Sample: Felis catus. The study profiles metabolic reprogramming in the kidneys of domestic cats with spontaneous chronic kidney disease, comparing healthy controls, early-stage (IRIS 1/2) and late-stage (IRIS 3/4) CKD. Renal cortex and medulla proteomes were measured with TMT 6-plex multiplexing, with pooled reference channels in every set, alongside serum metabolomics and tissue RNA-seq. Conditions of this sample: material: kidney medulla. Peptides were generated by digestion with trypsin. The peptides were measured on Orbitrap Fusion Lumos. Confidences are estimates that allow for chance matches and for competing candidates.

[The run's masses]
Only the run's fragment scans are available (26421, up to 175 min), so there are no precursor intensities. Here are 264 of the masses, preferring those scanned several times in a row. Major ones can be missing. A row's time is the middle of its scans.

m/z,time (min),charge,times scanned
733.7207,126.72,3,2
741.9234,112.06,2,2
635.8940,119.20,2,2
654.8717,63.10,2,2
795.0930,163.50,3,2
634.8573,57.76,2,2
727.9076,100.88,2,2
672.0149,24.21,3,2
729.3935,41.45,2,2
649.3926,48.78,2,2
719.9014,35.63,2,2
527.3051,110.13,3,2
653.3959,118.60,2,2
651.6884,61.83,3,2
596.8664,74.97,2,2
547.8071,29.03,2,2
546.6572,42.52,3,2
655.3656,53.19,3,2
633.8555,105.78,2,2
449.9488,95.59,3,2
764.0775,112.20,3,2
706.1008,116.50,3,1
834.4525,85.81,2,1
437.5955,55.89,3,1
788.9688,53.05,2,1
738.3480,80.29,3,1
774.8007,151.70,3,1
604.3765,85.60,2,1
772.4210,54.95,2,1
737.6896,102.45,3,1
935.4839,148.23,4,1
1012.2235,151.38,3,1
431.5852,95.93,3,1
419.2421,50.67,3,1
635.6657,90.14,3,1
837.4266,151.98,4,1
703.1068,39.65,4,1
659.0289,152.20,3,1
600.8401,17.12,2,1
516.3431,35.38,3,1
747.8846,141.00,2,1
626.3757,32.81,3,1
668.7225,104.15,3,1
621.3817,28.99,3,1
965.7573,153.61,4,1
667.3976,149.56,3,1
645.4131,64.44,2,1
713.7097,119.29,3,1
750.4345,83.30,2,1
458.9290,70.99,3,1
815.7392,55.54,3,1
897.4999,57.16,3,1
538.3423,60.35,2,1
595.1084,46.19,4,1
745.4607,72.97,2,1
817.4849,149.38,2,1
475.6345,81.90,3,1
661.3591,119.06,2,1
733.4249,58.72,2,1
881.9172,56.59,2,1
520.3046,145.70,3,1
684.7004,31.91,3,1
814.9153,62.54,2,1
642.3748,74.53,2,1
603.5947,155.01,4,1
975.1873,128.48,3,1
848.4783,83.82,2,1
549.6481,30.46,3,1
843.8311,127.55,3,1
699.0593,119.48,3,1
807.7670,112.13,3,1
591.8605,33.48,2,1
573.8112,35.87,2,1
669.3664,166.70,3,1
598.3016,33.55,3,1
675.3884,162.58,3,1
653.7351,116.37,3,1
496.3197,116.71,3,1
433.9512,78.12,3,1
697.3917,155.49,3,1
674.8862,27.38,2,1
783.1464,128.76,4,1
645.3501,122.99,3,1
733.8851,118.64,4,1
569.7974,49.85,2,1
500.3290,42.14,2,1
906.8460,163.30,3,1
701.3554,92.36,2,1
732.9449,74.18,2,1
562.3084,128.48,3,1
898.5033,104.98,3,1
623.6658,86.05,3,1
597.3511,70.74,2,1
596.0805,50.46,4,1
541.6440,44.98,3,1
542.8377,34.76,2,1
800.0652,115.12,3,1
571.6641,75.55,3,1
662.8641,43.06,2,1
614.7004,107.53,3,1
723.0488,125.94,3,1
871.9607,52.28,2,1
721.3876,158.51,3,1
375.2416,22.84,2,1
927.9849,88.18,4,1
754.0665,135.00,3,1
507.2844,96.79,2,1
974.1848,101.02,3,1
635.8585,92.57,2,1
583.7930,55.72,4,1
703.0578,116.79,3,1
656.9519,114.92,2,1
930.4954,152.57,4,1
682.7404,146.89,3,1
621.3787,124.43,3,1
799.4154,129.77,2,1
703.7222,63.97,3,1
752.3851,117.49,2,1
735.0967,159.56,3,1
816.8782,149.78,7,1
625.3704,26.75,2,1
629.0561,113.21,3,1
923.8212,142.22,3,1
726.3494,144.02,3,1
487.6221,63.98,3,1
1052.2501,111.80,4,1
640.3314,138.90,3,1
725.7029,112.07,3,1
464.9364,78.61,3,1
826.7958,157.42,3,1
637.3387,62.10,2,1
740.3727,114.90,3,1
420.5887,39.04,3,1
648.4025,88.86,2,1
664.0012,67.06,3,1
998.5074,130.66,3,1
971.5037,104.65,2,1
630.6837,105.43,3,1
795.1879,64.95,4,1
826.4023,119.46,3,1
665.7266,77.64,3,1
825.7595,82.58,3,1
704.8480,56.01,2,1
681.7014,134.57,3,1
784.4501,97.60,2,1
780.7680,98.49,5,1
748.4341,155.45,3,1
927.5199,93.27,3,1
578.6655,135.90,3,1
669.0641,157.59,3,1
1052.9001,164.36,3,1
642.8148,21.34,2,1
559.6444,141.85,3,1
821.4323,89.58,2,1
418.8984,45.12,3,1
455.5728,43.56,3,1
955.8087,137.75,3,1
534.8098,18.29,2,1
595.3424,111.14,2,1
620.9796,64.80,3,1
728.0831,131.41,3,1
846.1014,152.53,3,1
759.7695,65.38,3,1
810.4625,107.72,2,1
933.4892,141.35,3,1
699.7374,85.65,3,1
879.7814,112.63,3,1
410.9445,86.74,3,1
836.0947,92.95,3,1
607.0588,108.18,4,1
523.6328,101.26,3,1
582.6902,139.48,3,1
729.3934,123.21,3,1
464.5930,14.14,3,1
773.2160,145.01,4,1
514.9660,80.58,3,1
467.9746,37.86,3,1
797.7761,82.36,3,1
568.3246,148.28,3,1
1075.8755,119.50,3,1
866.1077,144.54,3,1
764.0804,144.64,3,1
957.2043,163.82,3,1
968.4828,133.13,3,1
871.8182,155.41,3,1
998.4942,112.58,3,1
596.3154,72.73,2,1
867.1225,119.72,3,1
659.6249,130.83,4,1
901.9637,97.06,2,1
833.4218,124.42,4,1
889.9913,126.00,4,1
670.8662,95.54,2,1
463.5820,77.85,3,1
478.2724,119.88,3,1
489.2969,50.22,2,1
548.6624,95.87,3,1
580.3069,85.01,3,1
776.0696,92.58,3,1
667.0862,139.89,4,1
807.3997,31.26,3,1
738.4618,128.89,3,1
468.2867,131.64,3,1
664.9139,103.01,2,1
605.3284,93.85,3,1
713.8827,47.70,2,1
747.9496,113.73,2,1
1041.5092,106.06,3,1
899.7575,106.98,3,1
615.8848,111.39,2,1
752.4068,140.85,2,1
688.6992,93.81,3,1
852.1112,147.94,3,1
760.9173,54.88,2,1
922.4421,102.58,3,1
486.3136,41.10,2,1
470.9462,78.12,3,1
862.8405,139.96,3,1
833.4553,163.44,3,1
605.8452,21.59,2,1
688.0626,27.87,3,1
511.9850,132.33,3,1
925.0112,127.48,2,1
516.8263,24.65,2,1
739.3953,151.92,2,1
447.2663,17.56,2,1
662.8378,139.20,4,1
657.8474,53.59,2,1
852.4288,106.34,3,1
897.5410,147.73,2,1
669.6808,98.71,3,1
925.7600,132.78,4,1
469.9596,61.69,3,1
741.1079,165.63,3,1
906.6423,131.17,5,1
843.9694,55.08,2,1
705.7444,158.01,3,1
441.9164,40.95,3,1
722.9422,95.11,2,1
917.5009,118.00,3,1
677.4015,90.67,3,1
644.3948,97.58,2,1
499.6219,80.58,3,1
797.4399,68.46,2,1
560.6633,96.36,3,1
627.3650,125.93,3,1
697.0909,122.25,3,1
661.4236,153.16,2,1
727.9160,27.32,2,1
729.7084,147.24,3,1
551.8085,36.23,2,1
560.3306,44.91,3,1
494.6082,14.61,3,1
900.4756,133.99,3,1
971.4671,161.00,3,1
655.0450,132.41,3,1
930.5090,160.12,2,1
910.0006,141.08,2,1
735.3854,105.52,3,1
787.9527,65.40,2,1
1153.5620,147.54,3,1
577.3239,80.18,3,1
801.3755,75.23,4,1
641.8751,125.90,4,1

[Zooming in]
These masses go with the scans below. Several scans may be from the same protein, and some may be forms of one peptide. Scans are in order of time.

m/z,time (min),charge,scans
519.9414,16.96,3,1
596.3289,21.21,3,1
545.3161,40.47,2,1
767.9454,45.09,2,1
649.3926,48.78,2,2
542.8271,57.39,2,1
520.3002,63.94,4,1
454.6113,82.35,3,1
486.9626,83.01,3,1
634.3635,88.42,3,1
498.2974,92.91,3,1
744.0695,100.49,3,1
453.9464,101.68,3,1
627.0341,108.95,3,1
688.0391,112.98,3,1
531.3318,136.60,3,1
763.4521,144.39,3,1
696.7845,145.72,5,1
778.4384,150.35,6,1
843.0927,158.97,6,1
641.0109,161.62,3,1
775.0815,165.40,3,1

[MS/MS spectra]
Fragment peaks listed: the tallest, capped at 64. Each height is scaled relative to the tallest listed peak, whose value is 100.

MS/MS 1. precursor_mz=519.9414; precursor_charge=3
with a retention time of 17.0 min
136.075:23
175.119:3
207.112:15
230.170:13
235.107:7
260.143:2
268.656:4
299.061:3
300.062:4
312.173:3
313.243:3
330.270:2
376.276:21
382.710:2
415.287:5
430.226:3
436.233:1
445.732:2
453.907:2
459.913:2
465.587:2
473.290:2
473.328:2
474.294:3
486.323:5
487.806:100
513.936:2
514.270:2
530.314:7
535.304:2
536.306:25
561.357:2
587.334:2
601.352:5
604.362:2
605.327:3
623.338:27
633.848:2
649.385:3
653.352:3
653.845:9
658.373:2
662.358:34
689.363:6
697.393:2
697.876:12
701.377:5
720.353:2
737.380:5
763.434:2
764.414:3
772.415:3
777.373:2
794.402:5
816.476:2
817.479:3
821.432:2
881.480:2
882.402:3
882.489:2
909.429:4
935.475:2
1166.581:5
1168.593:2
Peak assignments: y1 = 376.276, y2 = 536.306, y2^2 = 268.656, y3 = 623.338, y3^2 = 312.173, y4 = 737.380, y5 = 794.402, y6 = 909.429, y7^2 = 633.848, y8^2 = 662.358, y9^2 = 697.876, y9^3 = 465.587, b2 = 235.107, b4 = 649.385, b5 = 764.414, b5^2 = 382.710, b6 = 821.432, b7 = 935.475, y2-17^2 = 260.143, y3-18 = 605.327, y4-17 = 720.353, y5-17 = 777.373, y8-18^2 = 653.352, y8-17^2 = 653.845, y9-17^2 = 689.363, a2 = 207.112, precursor-18^3 = 513.936, precursor-17^3 = 514.270, internal-GK(+229.16) = 415.287, internal-K(+229.16)D = 473.290, internal-AGK(+229.16) = 486.323, internal-GK(+229.16)D = 530.314, internal-GK(+229.16)DG = 587.334, internal-AGK(+229.16)D = 601.352, immonium Y = 136.075, tag ion = 230.170
Interpretation: YAGK(+229.16)DGNSC(+57.02)K(+229.16) 99%
From: Protein S100 (S100A11, A0ABI7ZF55)

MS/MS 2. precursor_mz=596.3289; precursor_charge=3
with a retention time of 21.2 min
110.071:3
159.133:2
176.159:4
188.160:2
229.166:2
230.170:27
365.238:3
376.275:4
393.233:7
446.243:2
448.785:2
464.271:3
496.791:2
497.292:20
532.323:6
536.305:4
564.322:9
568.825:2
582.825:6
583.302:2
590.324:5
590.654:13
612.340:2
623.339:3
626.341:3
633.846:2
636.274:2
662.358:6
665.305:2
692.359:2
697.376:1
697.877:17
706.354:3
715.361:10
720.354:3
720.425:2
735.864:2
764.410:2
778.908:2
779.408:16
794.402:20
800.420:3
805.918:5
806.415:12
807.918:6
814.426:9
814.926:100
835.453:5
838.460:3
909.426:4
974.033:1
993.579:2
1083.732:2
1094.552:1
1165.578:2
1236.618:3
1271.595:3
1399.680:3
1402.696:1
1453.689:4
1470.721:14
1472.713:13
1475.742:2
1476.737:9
Compared with scan 1, this peptide measures about 229.16 Da heavier. The peaks in common include scan 1's y1, y2, y3, y5, y6, y7^2, y8^2 and y9^2. Moved by the same mass, divided by the ion's charge: scan 1's b2 to 464.271, b5 to 993.579, b5^2 to 497.292.
Peak assignments: y1 = 376.275, y2 = 536.305, y3 = 623.339, y5 = 794.402, y6 = 909.426, y7^2 = 633.846, y8^2 = 662.358, y9^2 = 697.877, b1 = 393.233, b2 = 464.271, b5 = 993.579, b5^2 = 497.292, b7^2 = 582.825, b8^2 = 626.341, b9^2 = 706.354, y4-17 = 720.354, a1 = 365.238, precursor-18^3 = 590.324, precursor-17^3 = 590.654, tag ion = 230.170
Interpretation: (+229.16)-YAGK(+229.16)DGNSC(+57.02)K(+229.16) 99%
From: Protein S100 (S100A11, A0ABI7ZF55)

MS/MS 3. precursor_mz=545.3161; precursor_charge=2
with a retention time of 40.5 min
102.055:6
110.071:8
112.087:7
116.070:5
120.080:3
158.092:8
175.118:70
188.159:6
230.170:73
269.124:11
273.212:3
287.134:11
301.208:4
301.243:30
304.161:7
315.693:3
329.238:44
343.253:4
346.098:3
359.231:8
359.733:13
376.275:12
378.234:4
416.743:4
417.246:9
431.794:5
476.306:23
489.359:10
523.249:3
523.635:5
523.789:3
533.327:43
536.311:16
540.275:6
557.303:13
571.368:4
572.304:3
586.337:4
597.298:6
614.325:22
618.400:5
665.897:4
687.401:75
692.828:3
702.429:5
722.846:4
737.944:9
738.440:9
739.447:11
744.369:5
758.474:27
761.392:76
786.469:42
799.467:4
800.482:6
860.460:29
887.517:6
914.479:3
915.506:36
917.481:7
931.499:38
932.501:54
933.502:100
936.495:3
Peak assignments: y1 = 175.118, y2 = 304.161, y5 = 557.303, y6 = 614.325, y7 = 761.392, b1 = 329.238, b2 = 476.306, b3 = 533.327, b5 = 687.401, b6 = 786.469, b7 = 915.506, y1-17 = 158.092, y2-17 = 287.134, y5-17 = 540.275, y6-17 = 597.298, y7-17 = 744.369, a1 = 301.243, a6 = 758.474, a7 = 887.517, precursor-18^2 = 536.311, immonium E = 102.055, immonium R-17 = 112.087, immonium F = 120.080, tag ion = 230.170
Interpretation: (+229.16)-VFGPGVER 99%
From: Calponin-homology (CH) domain-containing protein (FLNB, A0ABI7YC43)

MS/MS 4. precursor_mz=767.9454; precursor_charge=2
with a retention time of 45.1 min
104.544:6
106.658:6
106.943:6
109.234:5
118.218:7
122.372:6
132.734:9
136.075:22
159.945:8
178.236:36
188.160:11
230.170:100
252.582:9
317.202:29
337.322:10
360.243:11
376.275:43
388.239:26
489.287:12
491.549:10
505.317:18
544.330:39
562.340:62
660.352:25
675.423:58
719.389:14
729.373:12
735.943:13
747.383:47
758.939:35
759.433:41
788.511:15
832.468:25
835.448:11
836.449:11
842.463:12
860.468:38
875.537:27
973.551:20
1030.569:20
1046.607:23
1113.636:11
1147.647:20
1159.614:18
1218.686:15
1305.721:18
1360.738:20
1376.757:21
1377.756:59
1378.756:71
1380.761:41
Peak assignments: y1 = 376.275, y2 = 505.317, y3 = 562.340, y4 = 675.423, y5 = 788.511, y6 = 875.537, y8 = 1046.607, y9 = 1147.647, y10 = 1218.686, b1 = 317.202, b2 = 388.239, b3 = 489.287, b5 = 660.352, b6 = 747.383, b7 = 860.468, b8 = 973.551, b9 = 1030.569, b10 = 1159.614, y3-18 = 544.330, b6-18 = 729.373, b7-18 = 842.463, a2 = 360.243, a6 = 719.389, a7 = 832.468, precursor-18^2 = 758.939, precursor-17^2 = 759.433, tag ion = 230.170
Interpretation: (+229.16)-SATGNSILGEK(+229.16) 99%
From: AIG1-type G domain-containing protein (A0ABI8AAE0)

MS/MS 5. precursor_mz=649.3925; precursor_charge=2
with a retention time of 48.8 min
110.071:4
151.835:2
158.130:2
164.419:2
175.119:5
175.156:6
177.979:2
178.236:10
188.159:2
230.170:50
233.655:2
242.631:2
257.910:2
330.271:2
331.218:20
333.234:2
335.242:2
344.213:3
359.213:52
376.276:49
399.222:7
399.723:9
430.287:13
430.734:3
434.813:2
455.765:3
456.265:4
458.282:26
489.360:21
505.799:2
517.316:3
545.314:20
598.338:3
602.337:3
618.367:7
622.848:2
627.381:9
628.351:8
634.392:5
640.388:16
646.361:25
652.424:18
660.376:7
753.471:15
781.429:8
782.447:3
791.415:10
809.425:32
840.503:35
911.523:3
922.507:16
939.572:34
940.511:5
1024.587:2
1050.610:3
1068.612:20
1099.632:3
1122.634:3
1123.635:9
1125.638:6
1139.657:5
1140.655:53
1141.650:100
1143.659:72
Peak assignments: y1 = 376.276, y2 = 489.360, y3 = 652.424, y4 = 753.471, y5 = 840.503, y6 = 939.572, b1 = 359.213, b2 = 458.282, b3 = 545.314, b4 = 646.361, b5 = 809.425, b6 = 922.507, b4-18 = 628.351, b5-18 = 791.415, a1 = 331.218, a2 = 430.287, a3 = 517.316, a4 = 618.367, a5 = 781.429, precursor-18^2 = 640.388, tag ion = 230.170
Interpretation: (+229.16)-EVSTYIK(+229.16) 99%
From: Elongation factor 1-alpha 1 (EEF1A1, Q66RN5)

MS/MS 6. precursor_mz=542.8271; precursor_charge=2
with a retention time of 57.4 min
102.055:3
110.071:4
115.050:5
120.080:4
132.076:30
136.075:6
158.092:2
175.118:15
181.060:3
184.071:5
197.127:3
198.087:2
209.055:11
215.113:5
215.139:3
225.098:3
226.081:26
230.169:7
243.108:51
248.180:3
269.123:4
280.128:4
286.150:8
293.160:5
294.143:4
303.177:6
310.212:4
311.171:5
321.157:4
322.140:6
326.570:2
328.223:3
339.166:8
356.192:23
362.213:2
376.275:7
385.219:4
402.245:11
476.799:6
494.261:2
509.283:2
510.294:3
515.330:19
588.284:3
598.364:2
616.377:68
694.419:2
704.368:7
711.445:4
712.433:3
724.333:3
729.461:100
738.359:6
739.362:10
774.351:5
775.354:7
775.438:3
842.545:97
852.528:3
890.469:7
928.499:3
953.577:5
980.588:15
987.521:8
Peak assignments: y1 = 175.118, y2 = 303.177, y3 = 402.245, y4 = 515.330, y5 = 616.377, y6 = 729.461, y7 = 842.545, b2 = 243.108, b3 = 356.192, y1-17 = 158.092, y2-17 = 286.150, y3-17 = 385.219, y5-18 = 598.364, y6-18 = 711.445, y6-17 = 712.433, y8-17 = 953.577, y8-18^2 = 476.799, b2-18 = 225.098, b2-17 = 226.081, b3-17 = 339.166, a2 = 215.113, internal-LT-18 = 197.127, internal-LT = 215.139, internal-LLT-18 = 310.212, internal-LLT = 328.223
Interpretation: NQLLTLVQR 99%
From: AIG1-type G domain-containing protein (A0ABI8AAE0)

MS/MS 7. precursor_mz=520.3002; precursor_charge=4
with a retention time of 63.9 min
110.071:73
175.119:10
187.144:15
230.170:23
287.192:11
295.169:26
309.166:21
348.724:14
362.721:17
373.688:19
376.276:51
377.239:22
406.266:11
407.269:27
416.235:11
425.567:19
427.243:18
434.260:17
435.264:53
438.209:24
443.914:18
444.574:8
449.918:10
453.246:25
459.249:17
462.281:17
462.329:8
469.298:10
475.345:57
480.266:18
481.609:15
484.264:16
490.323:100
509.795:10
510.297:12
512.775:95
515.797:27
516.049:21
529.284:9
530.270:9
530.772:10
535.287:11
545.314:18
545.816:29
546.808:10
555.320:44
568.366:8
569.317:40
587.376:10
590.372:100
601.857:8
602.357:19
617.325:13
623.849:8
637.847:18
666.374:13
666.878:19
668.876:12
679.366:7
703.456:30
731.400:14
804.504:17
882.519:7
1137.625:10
Peak assignments: y1 = 376.276, y2 = 475.345, y3 = 590.372, y4 = 703.456, y5 = 804.504, b1 = 377.239, b2 = 490.323, b3 = 587.376, b4^2 = 362.721, b5^2 = 427.243, b6^2 = 484.264, b7^2 = 512.775, b8 = 1137.625, b8^2 = 569.317, b9^2 = 637.847, b9^3 = 425.567, b10^3 = 459.249, b12^3 = 535.287, y6-18^2 = 462.281, y10-18^2 = 668.876, b10-18^2 = 679.366, a2 = 462.329, precursor-18^4 = 515.797, precursor-17^4 = 516.049, immonium H = 110.071, tag ion = 230.170
Interpretation: (+229.16)-FIPHENGIHTIDVK(+229.16) 99%
From: Calponin-homology (CH) domain-containing protein (FLNB, A0ABI7YC43)

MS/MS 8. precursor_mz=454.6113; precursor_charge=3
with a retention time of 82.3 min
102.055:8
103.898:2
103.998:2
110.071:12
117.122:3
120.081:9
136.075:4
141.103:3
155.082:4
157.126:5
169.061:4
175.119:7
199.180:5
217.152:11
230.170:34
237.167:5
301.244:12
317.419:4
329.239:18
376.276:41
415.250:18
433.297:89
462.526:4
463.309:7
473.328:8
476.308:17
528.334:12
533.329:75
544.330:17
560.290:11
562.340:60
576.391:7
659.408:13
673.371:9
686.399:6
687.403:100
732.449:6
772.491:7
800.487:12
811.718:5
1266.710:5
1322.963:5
Peak assignments: y1 = 376.276, y2 = 433.297, y2^2 = 217.152, y3 = 562.340, y5 = 732.449, y6^2 = 415.250, b1 = 329.239, b2 = 476.308, b3 = 533.329, b5 = 687.403, b6 = 800.487, y3-18 = 544.330, a1 = 301.244, a5 = 659.408, a6 = 772.491, internal-GP = 155.082, immonium E = 102.055, immonium F = 120.081, tag ion = 230.170
Interpretation: (+229.16)-VFGPGIEGK(+229.16) 99%
From: Calponin-homology (CH) domain-containing protein (FLNB, A0ABI7YC43)

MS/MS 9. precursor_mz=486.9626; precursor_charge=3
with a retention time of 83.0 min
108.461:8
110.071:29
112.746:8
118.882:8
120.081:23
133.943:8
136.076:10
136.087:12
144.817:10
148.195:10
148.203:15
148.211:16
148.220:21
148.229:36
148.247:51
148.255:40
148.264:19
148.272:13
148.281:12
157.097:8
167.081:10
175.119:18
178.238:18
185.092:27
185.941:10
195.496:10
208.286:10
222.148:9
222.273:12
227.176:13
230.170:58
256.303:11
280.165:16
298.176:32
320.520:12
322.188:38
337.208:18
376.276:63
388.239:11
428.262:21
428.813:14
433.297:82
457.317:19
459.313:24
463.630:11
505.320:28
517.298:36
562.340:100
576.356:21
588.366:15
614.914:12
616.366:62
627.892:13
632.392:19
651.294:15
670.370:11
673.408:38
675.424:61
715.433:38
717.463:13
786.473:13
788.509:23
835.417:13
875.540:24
Peak assignments: y1 = 376.276, y2 = 505.320, y3 = 576.356, y4 = 673.408, y4^2 = 337.208, b2 = 517.298, b3 = 616.366, b4 = 715.433, b5 = 786.473, y3-17^2 = 280.165, a3 = 588.366, tag ion = 230.170
Interpretation: (+229.16)-TWVVAPAEK(+229.16) 99%
From: Epidermal growth factor receptor pathway substrate 15 (EPS15, A0ABI7YZM7)

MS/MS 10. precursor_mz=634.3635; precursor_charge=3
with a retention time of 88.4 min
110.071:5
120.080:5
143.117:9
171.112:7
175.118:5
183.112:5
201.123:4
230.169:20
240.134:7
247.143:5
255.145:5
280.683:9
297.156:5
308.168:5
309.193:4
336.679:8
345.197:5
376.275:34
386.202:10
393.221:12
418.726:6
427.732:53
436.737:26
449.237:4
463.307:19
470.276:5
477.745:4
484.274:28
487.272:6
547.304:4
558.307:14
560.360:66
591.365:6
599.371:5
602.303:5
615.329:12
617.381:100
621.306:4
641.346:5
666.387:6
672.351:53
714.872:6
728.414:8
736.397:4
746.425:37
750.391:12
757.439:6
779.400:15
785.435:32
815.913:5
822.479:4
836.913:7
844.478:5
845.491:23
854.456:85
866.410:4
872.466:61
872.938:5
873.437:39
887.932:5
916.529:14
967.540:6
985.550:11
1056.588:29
Peak assignments: y1 = 376.275, y2 = 463.307, y3 = 560.360, y3^2 = 280.683, y4 = 617.381, y4^2 = 309.193, y5 = 746.425, y6 = 845.491, y7 = 916.529, b3 = 487.272, b4 = 558.307, b5 = 615.329, b6 = 672.351, b7 = 785.435, b8 = 872.466, b9 = 985.550, b10 = 1056.588, y4-18 = 599.371, y5-18 = 728.414, b8-18 = 854.456, b9-18 = 967.540, a7 = 757.439, a8 = 844.478, internal-GL-28 = 143.117, internal-GL = 171.112, internal-LS-18 = 183.112, internal-LS = 201.123, tag ion = 230.169
Interpretation: (+229.16)-EAGAGGLSIAVEGPSK(+229.16) 99%
From: Calponin-homology (CH) domain-containing protein (FLNB, A0ABI7YC43)

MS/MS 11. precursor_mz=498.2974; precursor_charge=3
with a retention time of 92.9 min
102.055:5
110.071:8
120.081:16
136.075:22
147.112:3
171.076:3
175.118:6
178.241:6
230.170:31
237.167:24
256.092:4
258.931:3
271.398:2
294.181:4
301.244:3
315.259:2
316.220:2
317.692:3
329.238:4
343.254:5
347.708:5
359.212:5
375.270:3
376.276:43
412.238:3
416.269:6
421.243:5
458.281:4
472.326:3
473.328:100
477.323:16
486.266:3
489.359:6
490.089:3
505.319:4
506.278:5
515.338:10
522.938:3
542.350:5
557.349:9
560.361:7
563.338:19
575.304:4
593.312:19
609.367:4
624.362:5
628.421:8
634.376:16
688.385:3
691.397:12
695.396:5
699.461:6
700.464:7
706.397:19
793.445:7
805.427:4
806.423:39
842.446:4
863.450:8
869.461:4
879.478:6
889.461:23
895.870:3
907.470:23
Peak assignments: y1 = 376.276, y2 = 473.328, y2^2 = 237.167, b1 = 329.238, b2 = 416.269, b3 = 563.338, b4 = 634.376, b5 = 691.397, b6 = 806.423, b7 = 907.470, b7-18 = 889.461, a1 = 301.244, a7 = 879.478, immonium F = 120.081, tag ion = 230.170
Interpretation: (+229.16)-VSFAGDTIPK(+229.16) 99%
From: Calponin-homology (CH) domain-containing protein (FLNB, A0ABI7YC43)

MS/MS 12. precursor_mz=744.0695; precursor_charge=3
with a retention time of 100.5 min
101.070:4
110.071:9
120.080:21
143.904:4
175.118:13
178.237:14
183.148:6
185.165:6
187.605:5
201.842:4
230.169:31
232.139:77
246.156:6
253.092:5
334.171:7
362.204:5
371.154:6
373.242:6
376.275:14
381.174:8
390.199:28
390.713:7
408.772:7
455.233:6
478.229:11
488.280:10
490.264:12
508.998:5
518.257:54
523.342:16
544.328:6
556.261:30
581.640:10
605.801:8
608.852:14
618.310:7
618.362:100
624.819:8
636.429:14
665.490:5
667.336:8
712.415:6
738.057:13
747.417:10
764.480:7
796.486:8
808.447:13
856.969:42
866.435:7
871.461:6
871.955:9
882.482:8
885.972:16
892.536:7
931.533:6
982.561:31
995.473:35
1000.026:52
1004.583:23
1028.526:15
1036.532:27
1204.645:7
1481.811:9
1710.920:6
Peak assignments: y1 = 175.118, y2 = 232.139, y9 = 982.561, y11^2 = 618.362, y15^2 = 808.447, y16^2 = 856.969, b1 = 390.199, b2 = 518.257, b6 = 866.435, b7 = 995.473, b9^2 = 624.819, b14^2 = 885.972, b16^2 = 1000.026, a1 = 362.204, a2 = 490.264, precursor-18^3 = 738.057, internal-PPGE = 381.174, internal-PPPGE = 478.229, immonium Q = 101.070, tag ion = 230.169
Interpretation: (+229.16)-C(+57.02)QPPPGEPRPLQALLDGR 99%
From: Insulin-like growth factor-binding protein 3 (IGFBP3, A0ABI7X3Y3)

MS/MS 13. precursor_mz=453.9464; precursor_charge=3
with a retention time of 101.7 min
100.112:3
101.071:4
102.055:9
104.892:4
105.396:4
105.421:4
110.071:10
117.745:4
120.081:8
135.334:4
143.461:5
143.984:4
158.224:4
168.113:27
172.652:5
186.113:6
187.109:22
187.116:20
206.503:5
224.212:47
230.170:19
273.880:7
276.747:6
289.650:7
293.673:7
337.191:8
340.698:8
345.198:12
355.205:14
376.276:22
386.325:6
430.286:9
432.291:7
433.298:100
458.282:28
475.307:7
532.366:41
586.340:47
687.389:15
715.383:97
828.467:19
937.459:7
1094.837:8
Peak assignments: y1 = 376.276, y2 = 433.298, y3 = 532.366, b1 = 345.198, b2 = 458.282, b3 = 586.340, b4 = 715.383, b5 = 828.467, a2 = 430.286, a4 = 687.389, immonium Q = 101.071, immonium E = 102.055, tag ion = 230.170
Interpretation: (+229.16)-DIQELVGK(+229.16) 99%
From: AIG1-type G domain-containing protein (A0ABI8AAE0)

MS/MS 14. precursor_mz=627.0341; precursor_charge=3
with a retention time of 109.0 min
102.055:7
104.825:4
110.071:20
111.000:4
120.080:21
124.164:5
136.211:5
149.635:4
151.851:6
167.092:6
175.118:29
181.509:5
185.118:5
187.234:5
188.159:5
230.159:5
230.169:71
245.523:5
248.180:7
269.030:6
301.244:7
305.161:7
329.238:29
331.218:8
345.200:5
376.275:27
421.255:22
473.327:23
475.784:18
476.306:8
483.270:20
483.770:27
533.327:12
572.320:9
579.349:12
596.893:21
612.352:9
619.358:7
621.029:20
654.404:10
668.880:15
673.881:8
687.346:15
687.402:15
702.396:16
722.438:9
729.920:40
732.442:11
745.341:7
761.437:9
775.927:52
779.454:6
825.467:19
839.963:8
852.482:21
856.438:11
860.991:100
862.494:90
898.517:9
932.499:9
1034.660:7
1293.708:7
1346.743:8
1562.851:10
Against scan 8, this peptide measures about 517.27 Da heavier. Recurring here: scan 8's b1, b2, b3 and b5. Moved by the same mass, divided by the ion's charge: scan 8's y2^2 to 475.784 (y6^2 here), y6^2 to 673.881 (y10^2 here).
Peak assignments: y1 = 175.118, y3 = 421.255, y6^2 = 475.784, y10^2 = 673.881, y11^2 = 702.396, y12^2 = 775.927, b1 = 329.238, b2 = 476.306, b3 = 533.327, b5 = 687.402, b10^2 = 729.920, b11^2 = 779.454, y2-17 = 305.161, a1 = 301.244, precursor-18^3 = 621.029, immonium E = 102.055, immonium F = 120.080, tag ion = 230.169
Interpretation: (+229.16)-VFGPGIEGK(+229.16)DVFR 99%
From: Calponin-homology (CH) domain-containing protein (FLNB, A0ABI7YC43)

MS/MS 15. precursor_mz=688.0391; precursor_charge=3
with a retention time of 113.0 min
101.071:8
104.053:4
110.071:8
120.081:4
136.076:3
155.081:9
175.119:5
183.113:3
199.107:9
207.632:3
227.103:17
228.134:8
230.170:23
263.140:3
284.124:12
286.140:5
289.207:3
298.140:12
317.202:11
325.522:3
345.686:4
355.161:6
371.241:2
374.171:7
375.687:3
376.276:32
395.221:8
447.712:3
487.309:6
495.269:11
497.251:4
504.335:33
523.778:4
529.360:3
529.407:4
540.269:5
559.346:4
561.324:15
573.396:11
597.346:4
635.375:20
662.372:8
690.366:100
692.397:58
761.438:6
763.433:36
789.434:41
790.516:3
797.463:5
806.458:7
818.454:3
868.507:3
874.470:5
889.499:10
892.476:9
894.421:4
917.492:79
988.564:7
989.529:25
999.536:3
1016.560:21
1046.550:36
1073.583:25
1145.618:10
Peak assignments: y1 = 376.276, y2 = 504.335, y3 = 635.375, y4 = 692.397, y5 = 763.433, y6 = 892.476, y7 = 989.529, y7^2 = 495.269, y8 = 1046.550, y8^2 = 523.778, y9 = 1145.618, b1 = 317.202, b3 = 561.324, b4 = 690.366, b5 = 789.434, b6 = 917.492, b7 = 1016.560, b8 = 1073.583, y2-17 = 487.309, y6-18 = 874.470, b7-17 = 999.536, a1 = 289.207, a4 = 662.372, a5 = 761.438, a6 = 889.499, a7 = 988.564, internal-GP = 155.081, internal-PE-28 = 199.107, internal-PE = 227.103, internal-VQ = 228.134, internal-GPE = 284.124, internal-PEA = 298.140, internal-GPEA = 355.161, internal-PFE = 374.171, immonium Q = 101.071, immonium M = 104.053, immonium F = 120.081, tag ion = 230.170
Interpretation: (+229.16)-SPFEVQVGPEAGMQK(+229.16) 99%
From: Calponin-homology (CH) domain-containing protein (FLNB, A0ABI7YC43)

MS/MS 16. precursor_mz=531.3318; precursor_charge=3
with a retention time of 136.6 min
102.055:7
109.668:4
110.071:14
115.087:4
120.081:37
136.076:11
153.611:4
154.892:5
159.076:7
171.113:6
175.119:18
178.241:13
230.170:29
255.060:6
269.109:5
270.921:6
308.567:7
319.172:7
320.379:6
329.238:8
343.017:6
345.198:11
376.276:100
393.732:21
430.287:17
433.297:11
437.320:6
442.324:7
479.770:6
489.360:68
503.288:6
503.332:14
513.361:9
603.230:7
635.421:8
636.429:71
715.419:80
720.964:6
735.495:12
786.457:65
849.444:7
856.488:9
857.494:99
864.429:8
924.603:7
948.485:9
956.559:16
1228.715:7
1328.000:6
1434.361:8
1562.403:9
Peak assignments: y1 = 376.276, y2 = 489.360, y3 = 636.429, y4 = 735.495, b1 = 329.238, b2 = 442.324, b3 = 513.361, b5 = 715.419, b6 = 786.457, b7 = 857.494, b8 = 956.559, internal-AS = 159.076, internal-AV = 171.113, immonium F = 120.081, tag ion = 230.170
Interpretation: (+229.16)-VLASDAAVFLK(+229.16) 99%
From: Epidermal growth factor receptor pathway substrate 15 (EPS15, A0ABI7YZM7)

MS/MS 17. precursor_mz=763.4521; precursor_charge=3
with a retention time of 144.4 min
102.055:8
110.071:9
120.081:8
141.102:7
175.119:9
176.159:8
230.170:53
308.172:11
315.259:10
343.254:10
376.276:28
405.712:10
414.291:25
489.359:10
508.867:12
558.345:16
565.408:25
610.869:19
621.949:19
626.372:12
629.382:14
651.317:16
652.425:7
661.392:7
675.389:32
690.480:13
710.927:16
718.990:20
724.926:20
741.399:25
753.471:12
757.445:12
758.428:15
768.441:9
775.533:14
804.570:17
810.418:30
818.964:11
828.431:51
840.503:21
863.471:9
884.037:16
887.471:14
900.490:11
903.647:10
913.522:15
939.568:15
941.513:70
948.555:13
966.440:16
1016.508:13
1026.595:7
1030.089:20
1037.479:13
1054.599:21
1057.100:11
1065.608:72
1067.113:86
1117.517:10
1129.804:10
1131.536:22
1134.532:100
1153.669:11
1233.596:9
Against scan 5, this peptide measures about 990.56 Da heavier. The peaks in common include that scan's y1, y2, y3, y4, y5 and y6.
Peak assignments: y1 = 376.276, y2 = 489.359, y3 = 652.425, y4 = 753.471, y5 = 840.503, y6 = 939.568, y11^2 = 884.037, y12^2 = 948.555, b3 = 651.317, b5 = 863.471, b6^2 = 610.869, b7^2 = 675.389, b8^2 = 724.926, b9^2 = 768.441, b10^2 = 818.964, b11^2 = 900.490, precursor-18^3 = 757.445, immonium E = 102.055, tag ion = 230.170
Interpretation: (+229.16)-YEEIVK(+229.16)EVSTYIK(+229.16) 99%
From: Elongation factor 1-alpha 1 (EEF1A1, Q66RN5)

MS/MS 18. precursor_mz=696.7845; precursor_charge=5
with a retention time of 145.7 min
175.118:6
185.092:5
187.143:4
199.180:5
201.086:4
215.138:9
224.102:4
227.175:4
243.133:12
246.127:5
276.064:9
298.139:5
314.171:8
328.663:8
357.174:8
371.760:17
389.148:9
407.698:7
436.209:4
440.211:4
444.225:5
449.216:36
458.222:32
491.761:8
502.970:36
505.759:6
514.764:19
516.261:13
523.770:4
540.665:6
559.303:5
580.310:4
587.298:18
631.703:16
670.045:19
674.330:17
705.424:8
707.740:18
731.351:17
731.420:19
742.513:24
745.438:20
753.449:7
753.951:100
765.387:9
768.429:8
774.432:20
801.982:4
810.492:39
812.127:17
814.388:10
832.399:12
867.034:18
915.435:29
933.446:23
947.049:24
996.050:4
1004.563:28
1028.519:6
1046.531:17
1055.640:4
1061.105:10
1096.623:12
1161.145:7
Peak assignments: y1 = 175.118, y4 = 742.513, y4^2 = 371.760, y7 = 1055.640, y10^2 = 705.424, y11^2 = 753.951, y11^3 = 502.970, y12^2 = 810.492, y12^3 = 540.665, y13^2 = 867.034, y14^2 = 947.049, y14^3 = 631.703, y15^2 = 1004.563, y15^3 = 670.045, y16^2 = 1061.105, y16^3 = 707.740, y17^2 = 1096.623, y17^3 = 731.420, y18^2 = 1161.145, y18^3 = 774.432, y19^3 = 812.127, b3 = 516.261, b4 = 587.298, b5 = 674.330, b6 = 731.351, b7 = 832.399, b8 = 933.446, b9 = 1046.531, y11-17^2 = 745.438, y12-17^2 = 801.982, y15-17^2 = 996.050, b7-18 = 814.388, b8-18 = 915.435, b9-18 = 1028.519, a4 = 559.303, internal-TL-28 = 187.143, internal-LL-28 = 199.180, internal-EA = 201.086, internal-TL = 215.138, internal-LL = 227.175, internal-LE = 243.133, internal-DC(+57.02) = 276.064, internal-LEA = 314.171, internal-LDC(+57.02) = 389.148
Interpretation: (+229.16)-DGNASGTTLLEALDC(+57.02)ILPPTRPTDK(+229.16)PLR 99%
From: Elongation factor 1-alpha 1 (EEF1A1, Q66RN5)

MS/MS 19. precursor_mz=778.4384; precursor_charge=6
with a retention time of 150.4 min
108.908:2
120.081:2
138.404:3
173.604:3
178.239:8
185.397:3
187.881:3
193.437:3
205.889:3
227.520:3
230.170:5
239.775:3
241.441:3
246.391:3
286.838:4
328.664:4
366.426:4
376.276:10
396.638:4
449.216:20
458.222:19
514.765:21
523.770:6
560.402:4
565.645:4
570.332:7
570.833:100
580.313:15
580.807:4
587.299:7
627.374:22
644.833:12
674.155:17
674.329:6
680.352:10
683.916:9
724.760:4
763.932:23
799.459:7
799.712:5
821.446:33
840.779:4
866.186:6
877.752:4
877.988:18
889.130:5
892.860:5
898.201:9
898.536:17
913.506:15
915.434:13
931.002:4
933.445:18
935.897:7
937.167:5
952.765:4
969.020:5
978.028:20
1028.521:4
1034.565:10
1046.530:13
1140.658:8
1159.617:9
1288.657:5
Compared with scan 18, this peptide measures about 1185.70 Da heavier. Shared peaks include that scan's b4, b5, b8 and b9. Moved by the same mass, divided by the ion's charge: that scan's y11^3 to 898.201 (y19^3 here), y12^3 to 935.897 (y20^3 here).
Peak assignments: y1 = 376.276, y19^3 = 898.201, y20^3 = 935.897, b4 = 587.299, b5 = 674.329, b8 = 933.445, b9 = 1046.530, b10 = 1159.617, b11 = 1288.657, b8-18 = 915.434, b9-18 = 1028.521, tag ion = 230.170, y19^3 M+1 = 898.536
Interpretation: (+229.16)-DGNASGTTLLEALDC(+57.02)ILPPTRPTDK(+229.16)PLRLPLQDVYK(+229.16) 90%
From: Elongation factor 1-alpha 1 (EEF1A1, Q66RN5)

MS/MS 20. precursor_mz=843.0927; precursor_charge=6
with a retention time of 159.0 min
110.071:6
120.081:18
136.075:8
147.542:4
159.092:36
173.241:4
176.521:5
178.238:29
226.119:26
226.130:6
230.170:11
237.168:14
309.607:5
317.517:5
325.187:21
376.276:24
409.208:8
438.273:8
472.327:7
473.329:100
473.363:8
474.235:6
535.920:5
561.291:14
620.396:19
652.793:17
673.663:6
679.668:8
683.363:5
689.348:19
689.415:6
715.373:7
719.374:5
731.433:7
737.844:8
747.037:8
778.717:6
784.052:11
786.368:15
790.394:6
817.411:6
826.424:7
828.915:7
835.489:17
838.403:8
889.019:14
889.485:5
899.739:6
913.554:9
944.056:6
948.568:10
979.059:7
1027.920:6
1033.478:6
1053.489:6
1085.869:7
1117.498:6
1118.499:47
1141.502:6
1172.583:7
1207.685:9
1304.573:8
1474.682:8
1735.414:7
Peak assignments: y1 = 376.276, y2 = 473.329, y2^2 = 237.168, y3 = 620.396, y5 = 835.489, y6 = 948.568, b3 = 561.291, b4 = 689.348, b5 = 817.411, b8 = 1118.499, b9 = 1304.573, b11 = 1474.682, y4-17 = 731.433, internal-PQ = 226.119, internal-VPQ = 325.187, internal-PQVI = 438.273, internal-PEEIIH = 719.374, immonium H = 110.071, immonium F = 120.081, immonium Y = 136.075, immonium W = 159.092, tag ion = 230.170
Interpretation: (+229.16)-EAMQQADDWLGVPQVITPEEIIHPDVDEHSVMTYLSQFPK(+229.16) at M+2 85%; else something unlisted 15%
From: Calponin-homology (CH) domain-containing protein (FLNB, A0ABI7YC43)

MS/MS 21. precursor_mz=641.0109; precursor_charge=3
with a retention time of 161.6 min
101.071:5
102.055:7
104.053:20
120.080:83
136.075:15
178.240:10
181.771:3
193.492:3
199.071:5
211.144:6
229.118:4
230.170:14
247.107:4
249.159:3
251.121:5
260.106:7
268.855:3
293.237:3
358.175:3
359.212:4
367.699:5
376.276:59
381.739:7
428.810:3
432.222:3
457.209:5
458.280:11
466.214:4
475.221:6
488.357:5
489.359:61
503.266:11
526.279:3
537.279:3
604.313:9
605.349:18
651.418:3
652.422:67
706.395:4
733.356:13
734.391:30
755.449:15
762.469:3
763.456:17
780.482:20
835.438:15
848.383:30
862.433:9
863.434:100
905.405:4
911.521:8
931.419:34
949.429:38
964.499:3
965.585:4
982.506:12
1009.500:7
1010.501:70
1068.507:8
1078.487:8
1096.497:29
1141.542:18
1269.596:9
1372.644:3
Peak assignments: y1 = 376.276, y2 = 489.359, y3 = 652.422, y4 = 780.482, y5 = 911.521, b2 = 458.280, b3 = 605.349, b4 = 734.391, b5 = 863.434, b6 = 1010.501, b7 = 1141.542, b8 = 1269.596, y4-18 = 762.469, y4-17 = 763.456, a4 = 706.395, a5 = 835.438, a6 = 982.506, internal-MQ = 260.106, immonium Q = 101.071, immonium E = 102.055, immonium M = 104.053, immonium F = 120.080, immonium Y = 136.075, tag ion = 230.170
Interpretation: (+229.16)-LDFEEFMQYLK(+229.16) 99%
From: EF-hand domain-containing protein (SLC25A24, A0ABI7Y9C3)

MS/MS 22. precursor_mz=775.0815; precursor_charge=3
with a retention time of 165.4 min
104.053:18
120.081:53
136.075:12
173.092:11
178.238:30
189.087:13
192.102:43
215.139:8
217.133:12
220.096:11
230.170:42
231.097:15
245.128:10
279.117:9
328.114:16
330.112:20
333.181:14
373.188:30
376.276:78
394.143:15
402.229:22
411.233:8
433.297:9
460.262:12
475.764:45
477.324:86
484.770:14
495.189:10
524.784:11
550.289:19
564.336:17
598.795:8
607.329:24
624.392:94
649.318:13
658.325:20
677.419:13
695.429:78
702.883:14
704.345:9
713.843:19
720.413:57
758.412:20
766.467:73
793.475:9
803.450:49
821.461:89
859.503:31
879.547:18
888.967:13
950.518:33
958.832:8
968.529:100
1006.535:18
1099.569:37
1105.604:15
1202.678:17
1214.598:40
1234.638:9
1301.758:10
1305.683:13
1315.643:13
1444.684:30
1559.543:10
Peak assignments: y1 = 376.276, y2 = 477.324, y3 = 624.392, y4 = 695.429, y5 = 766.467, y6 = 879.547, b2 = 460.262, b3 = 607.329, b4 = 720.413, b5 = 821.461, b6 = 968.529, b7 = 1099.569, b8 = 1214.598, b9 = 1315.643, b10 = 1444.684, y4-18 = 677.419, b5-18 = 803.450, b6-18 = 950.518, internal-LT = 215.139, internal-TE = 231.097, internal-FM = 279.117, internal-FMN(+0.98) = 394.143, internal-TFMN(+0.98) = 495.189, immonium M = 104.053, immonium F = 120.081, tag ion = 230.170
Interpretation: (+229.16)-TEFLTFMN(+0.98)TELAAFTK(+229.16) 99%
From: Protein S100 (S100A11, A0ABI7ZF55)

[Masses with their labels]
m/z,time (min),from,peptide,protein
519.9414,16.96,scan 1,YAGK(+229.16)DGNSC(+57.02)K(+229.16),S100A11
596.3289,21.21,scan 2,(+229.16)-YAGK(+229.16)DGNSC(+57.02)K(+229.16),S100A11
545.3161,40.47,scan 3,(+229.16)-VFGPGVER,FLNB
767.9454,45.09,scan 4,(+229.16)-SATGNSILGEK(+229.16),AIG1-type G domain-containing protein (A0ABI8AAE0)
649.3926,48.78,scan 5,(+229.16)-EVSTYIK(+229.16),EEF1A1
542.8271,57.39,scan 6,NQLLTLVQR,AIG1-type G domain-containing protein (A0ABI8AAE0)
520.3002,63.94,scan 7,(+229.16)-FIPHENGIHTIDVK(+229.16),FLNB
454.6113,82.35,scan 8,(+229.16)-VFGPGIEGK(+229.16),FLNB
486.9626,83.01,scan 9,(+229.16)-TWVVAPAEK(+229.16),EPS15
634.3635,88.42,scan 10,(+229.16)-EAGAGGLSIAVEGPSK(+229.16),FLNB
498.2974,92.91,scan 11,(+229.16)-VSFAGDTIPK(+229.16),FLNB
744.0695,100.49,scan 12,(+229.16)-C(+57.02)QPPPGEPRPLQALLDGR,IGFBP3
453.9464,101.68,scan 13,(+229.16)-DIQELVGK(+229.16),AIG1-type G domain-containing protein (A0ABI8AAE0)
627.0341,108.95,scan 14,(+229.16)-VFGPGIEGK(+229.16)DVFR,FLNB
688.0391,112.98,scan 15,(+229.16)-SPFEVQVGPEAGMQK(+229.16),FLNB
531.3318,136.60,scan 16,(+229.16)-VLASDAAVFLK(+229.16),EPS15
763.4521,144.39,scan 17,(+229.16)-YEEIVK(+229.16)EVSTYIK(+229.16),EEF1A1
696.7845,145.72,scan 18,(+229.16)-DGNASGTTLLEALDC(+57.02)ILPPTRPTDK(+229.16)PLR,EEF1A1
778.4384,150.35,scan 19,(+229.16)-DGNASGTTLLEALDC(+57.02)ILPPTRPTDK(+229.16)PLRLPLQDVYK(+229.16),EEF1A1
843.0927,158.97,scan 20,(+229.16)-EAMQQADDWLGVPQVITPEEIIHPDVDEHSVMTYLSQFPK(+229.16) at M+2,FLNB
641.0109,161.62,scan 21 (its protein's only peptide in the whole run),(+229.16)-LDFEEFMQYLK(+229.16),SLC25A24 (rests on one peptide)
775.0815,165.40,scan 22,(+229.16)-TEFLTFMN(+0.98)TELAAFTK(+229.16),S100A11

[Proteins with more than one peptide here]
- Scans 1, 2 and 22: 2 peptides of Protein S100 (S100A11, A0ABI7ZF55). These scans cover residues 24-33 and 37-52 of its 104 residues.
- Scans 3, 7, 8, 10, 11, 14, 15 and 20: 8 peptides of Calponin-homology (CH) domain-containing protein (FLNB, A0ABI7YC43). These scans cover residues 200-239, 430-439, 537-551, 747-754, 1233-1245, 2251-2266 and 2378-2391 of its 2633 residues.
- Scans 4, 6 and 13: 3 peptides of AIG1-type G domain-containing protein (A0ABI8AAE0). These scans cover residues 164-174, 294-301 and 323-331 of its 447 residues.
- Scans 5, 17, 18 and 19: 4 peptides of Elongation factor 1-alpha 1 (EEF1A1, Q66RN5). These scans cover residues 167-179 and 220-255 of its 462 residues.
- Scans 9 and 16: 2 peptides of Epidermal growth factor receptor pathway substrate 15 (EPS15, A0ABI7YZM7). These scans cover residues 37-47 and 220-228 of its 905 residues.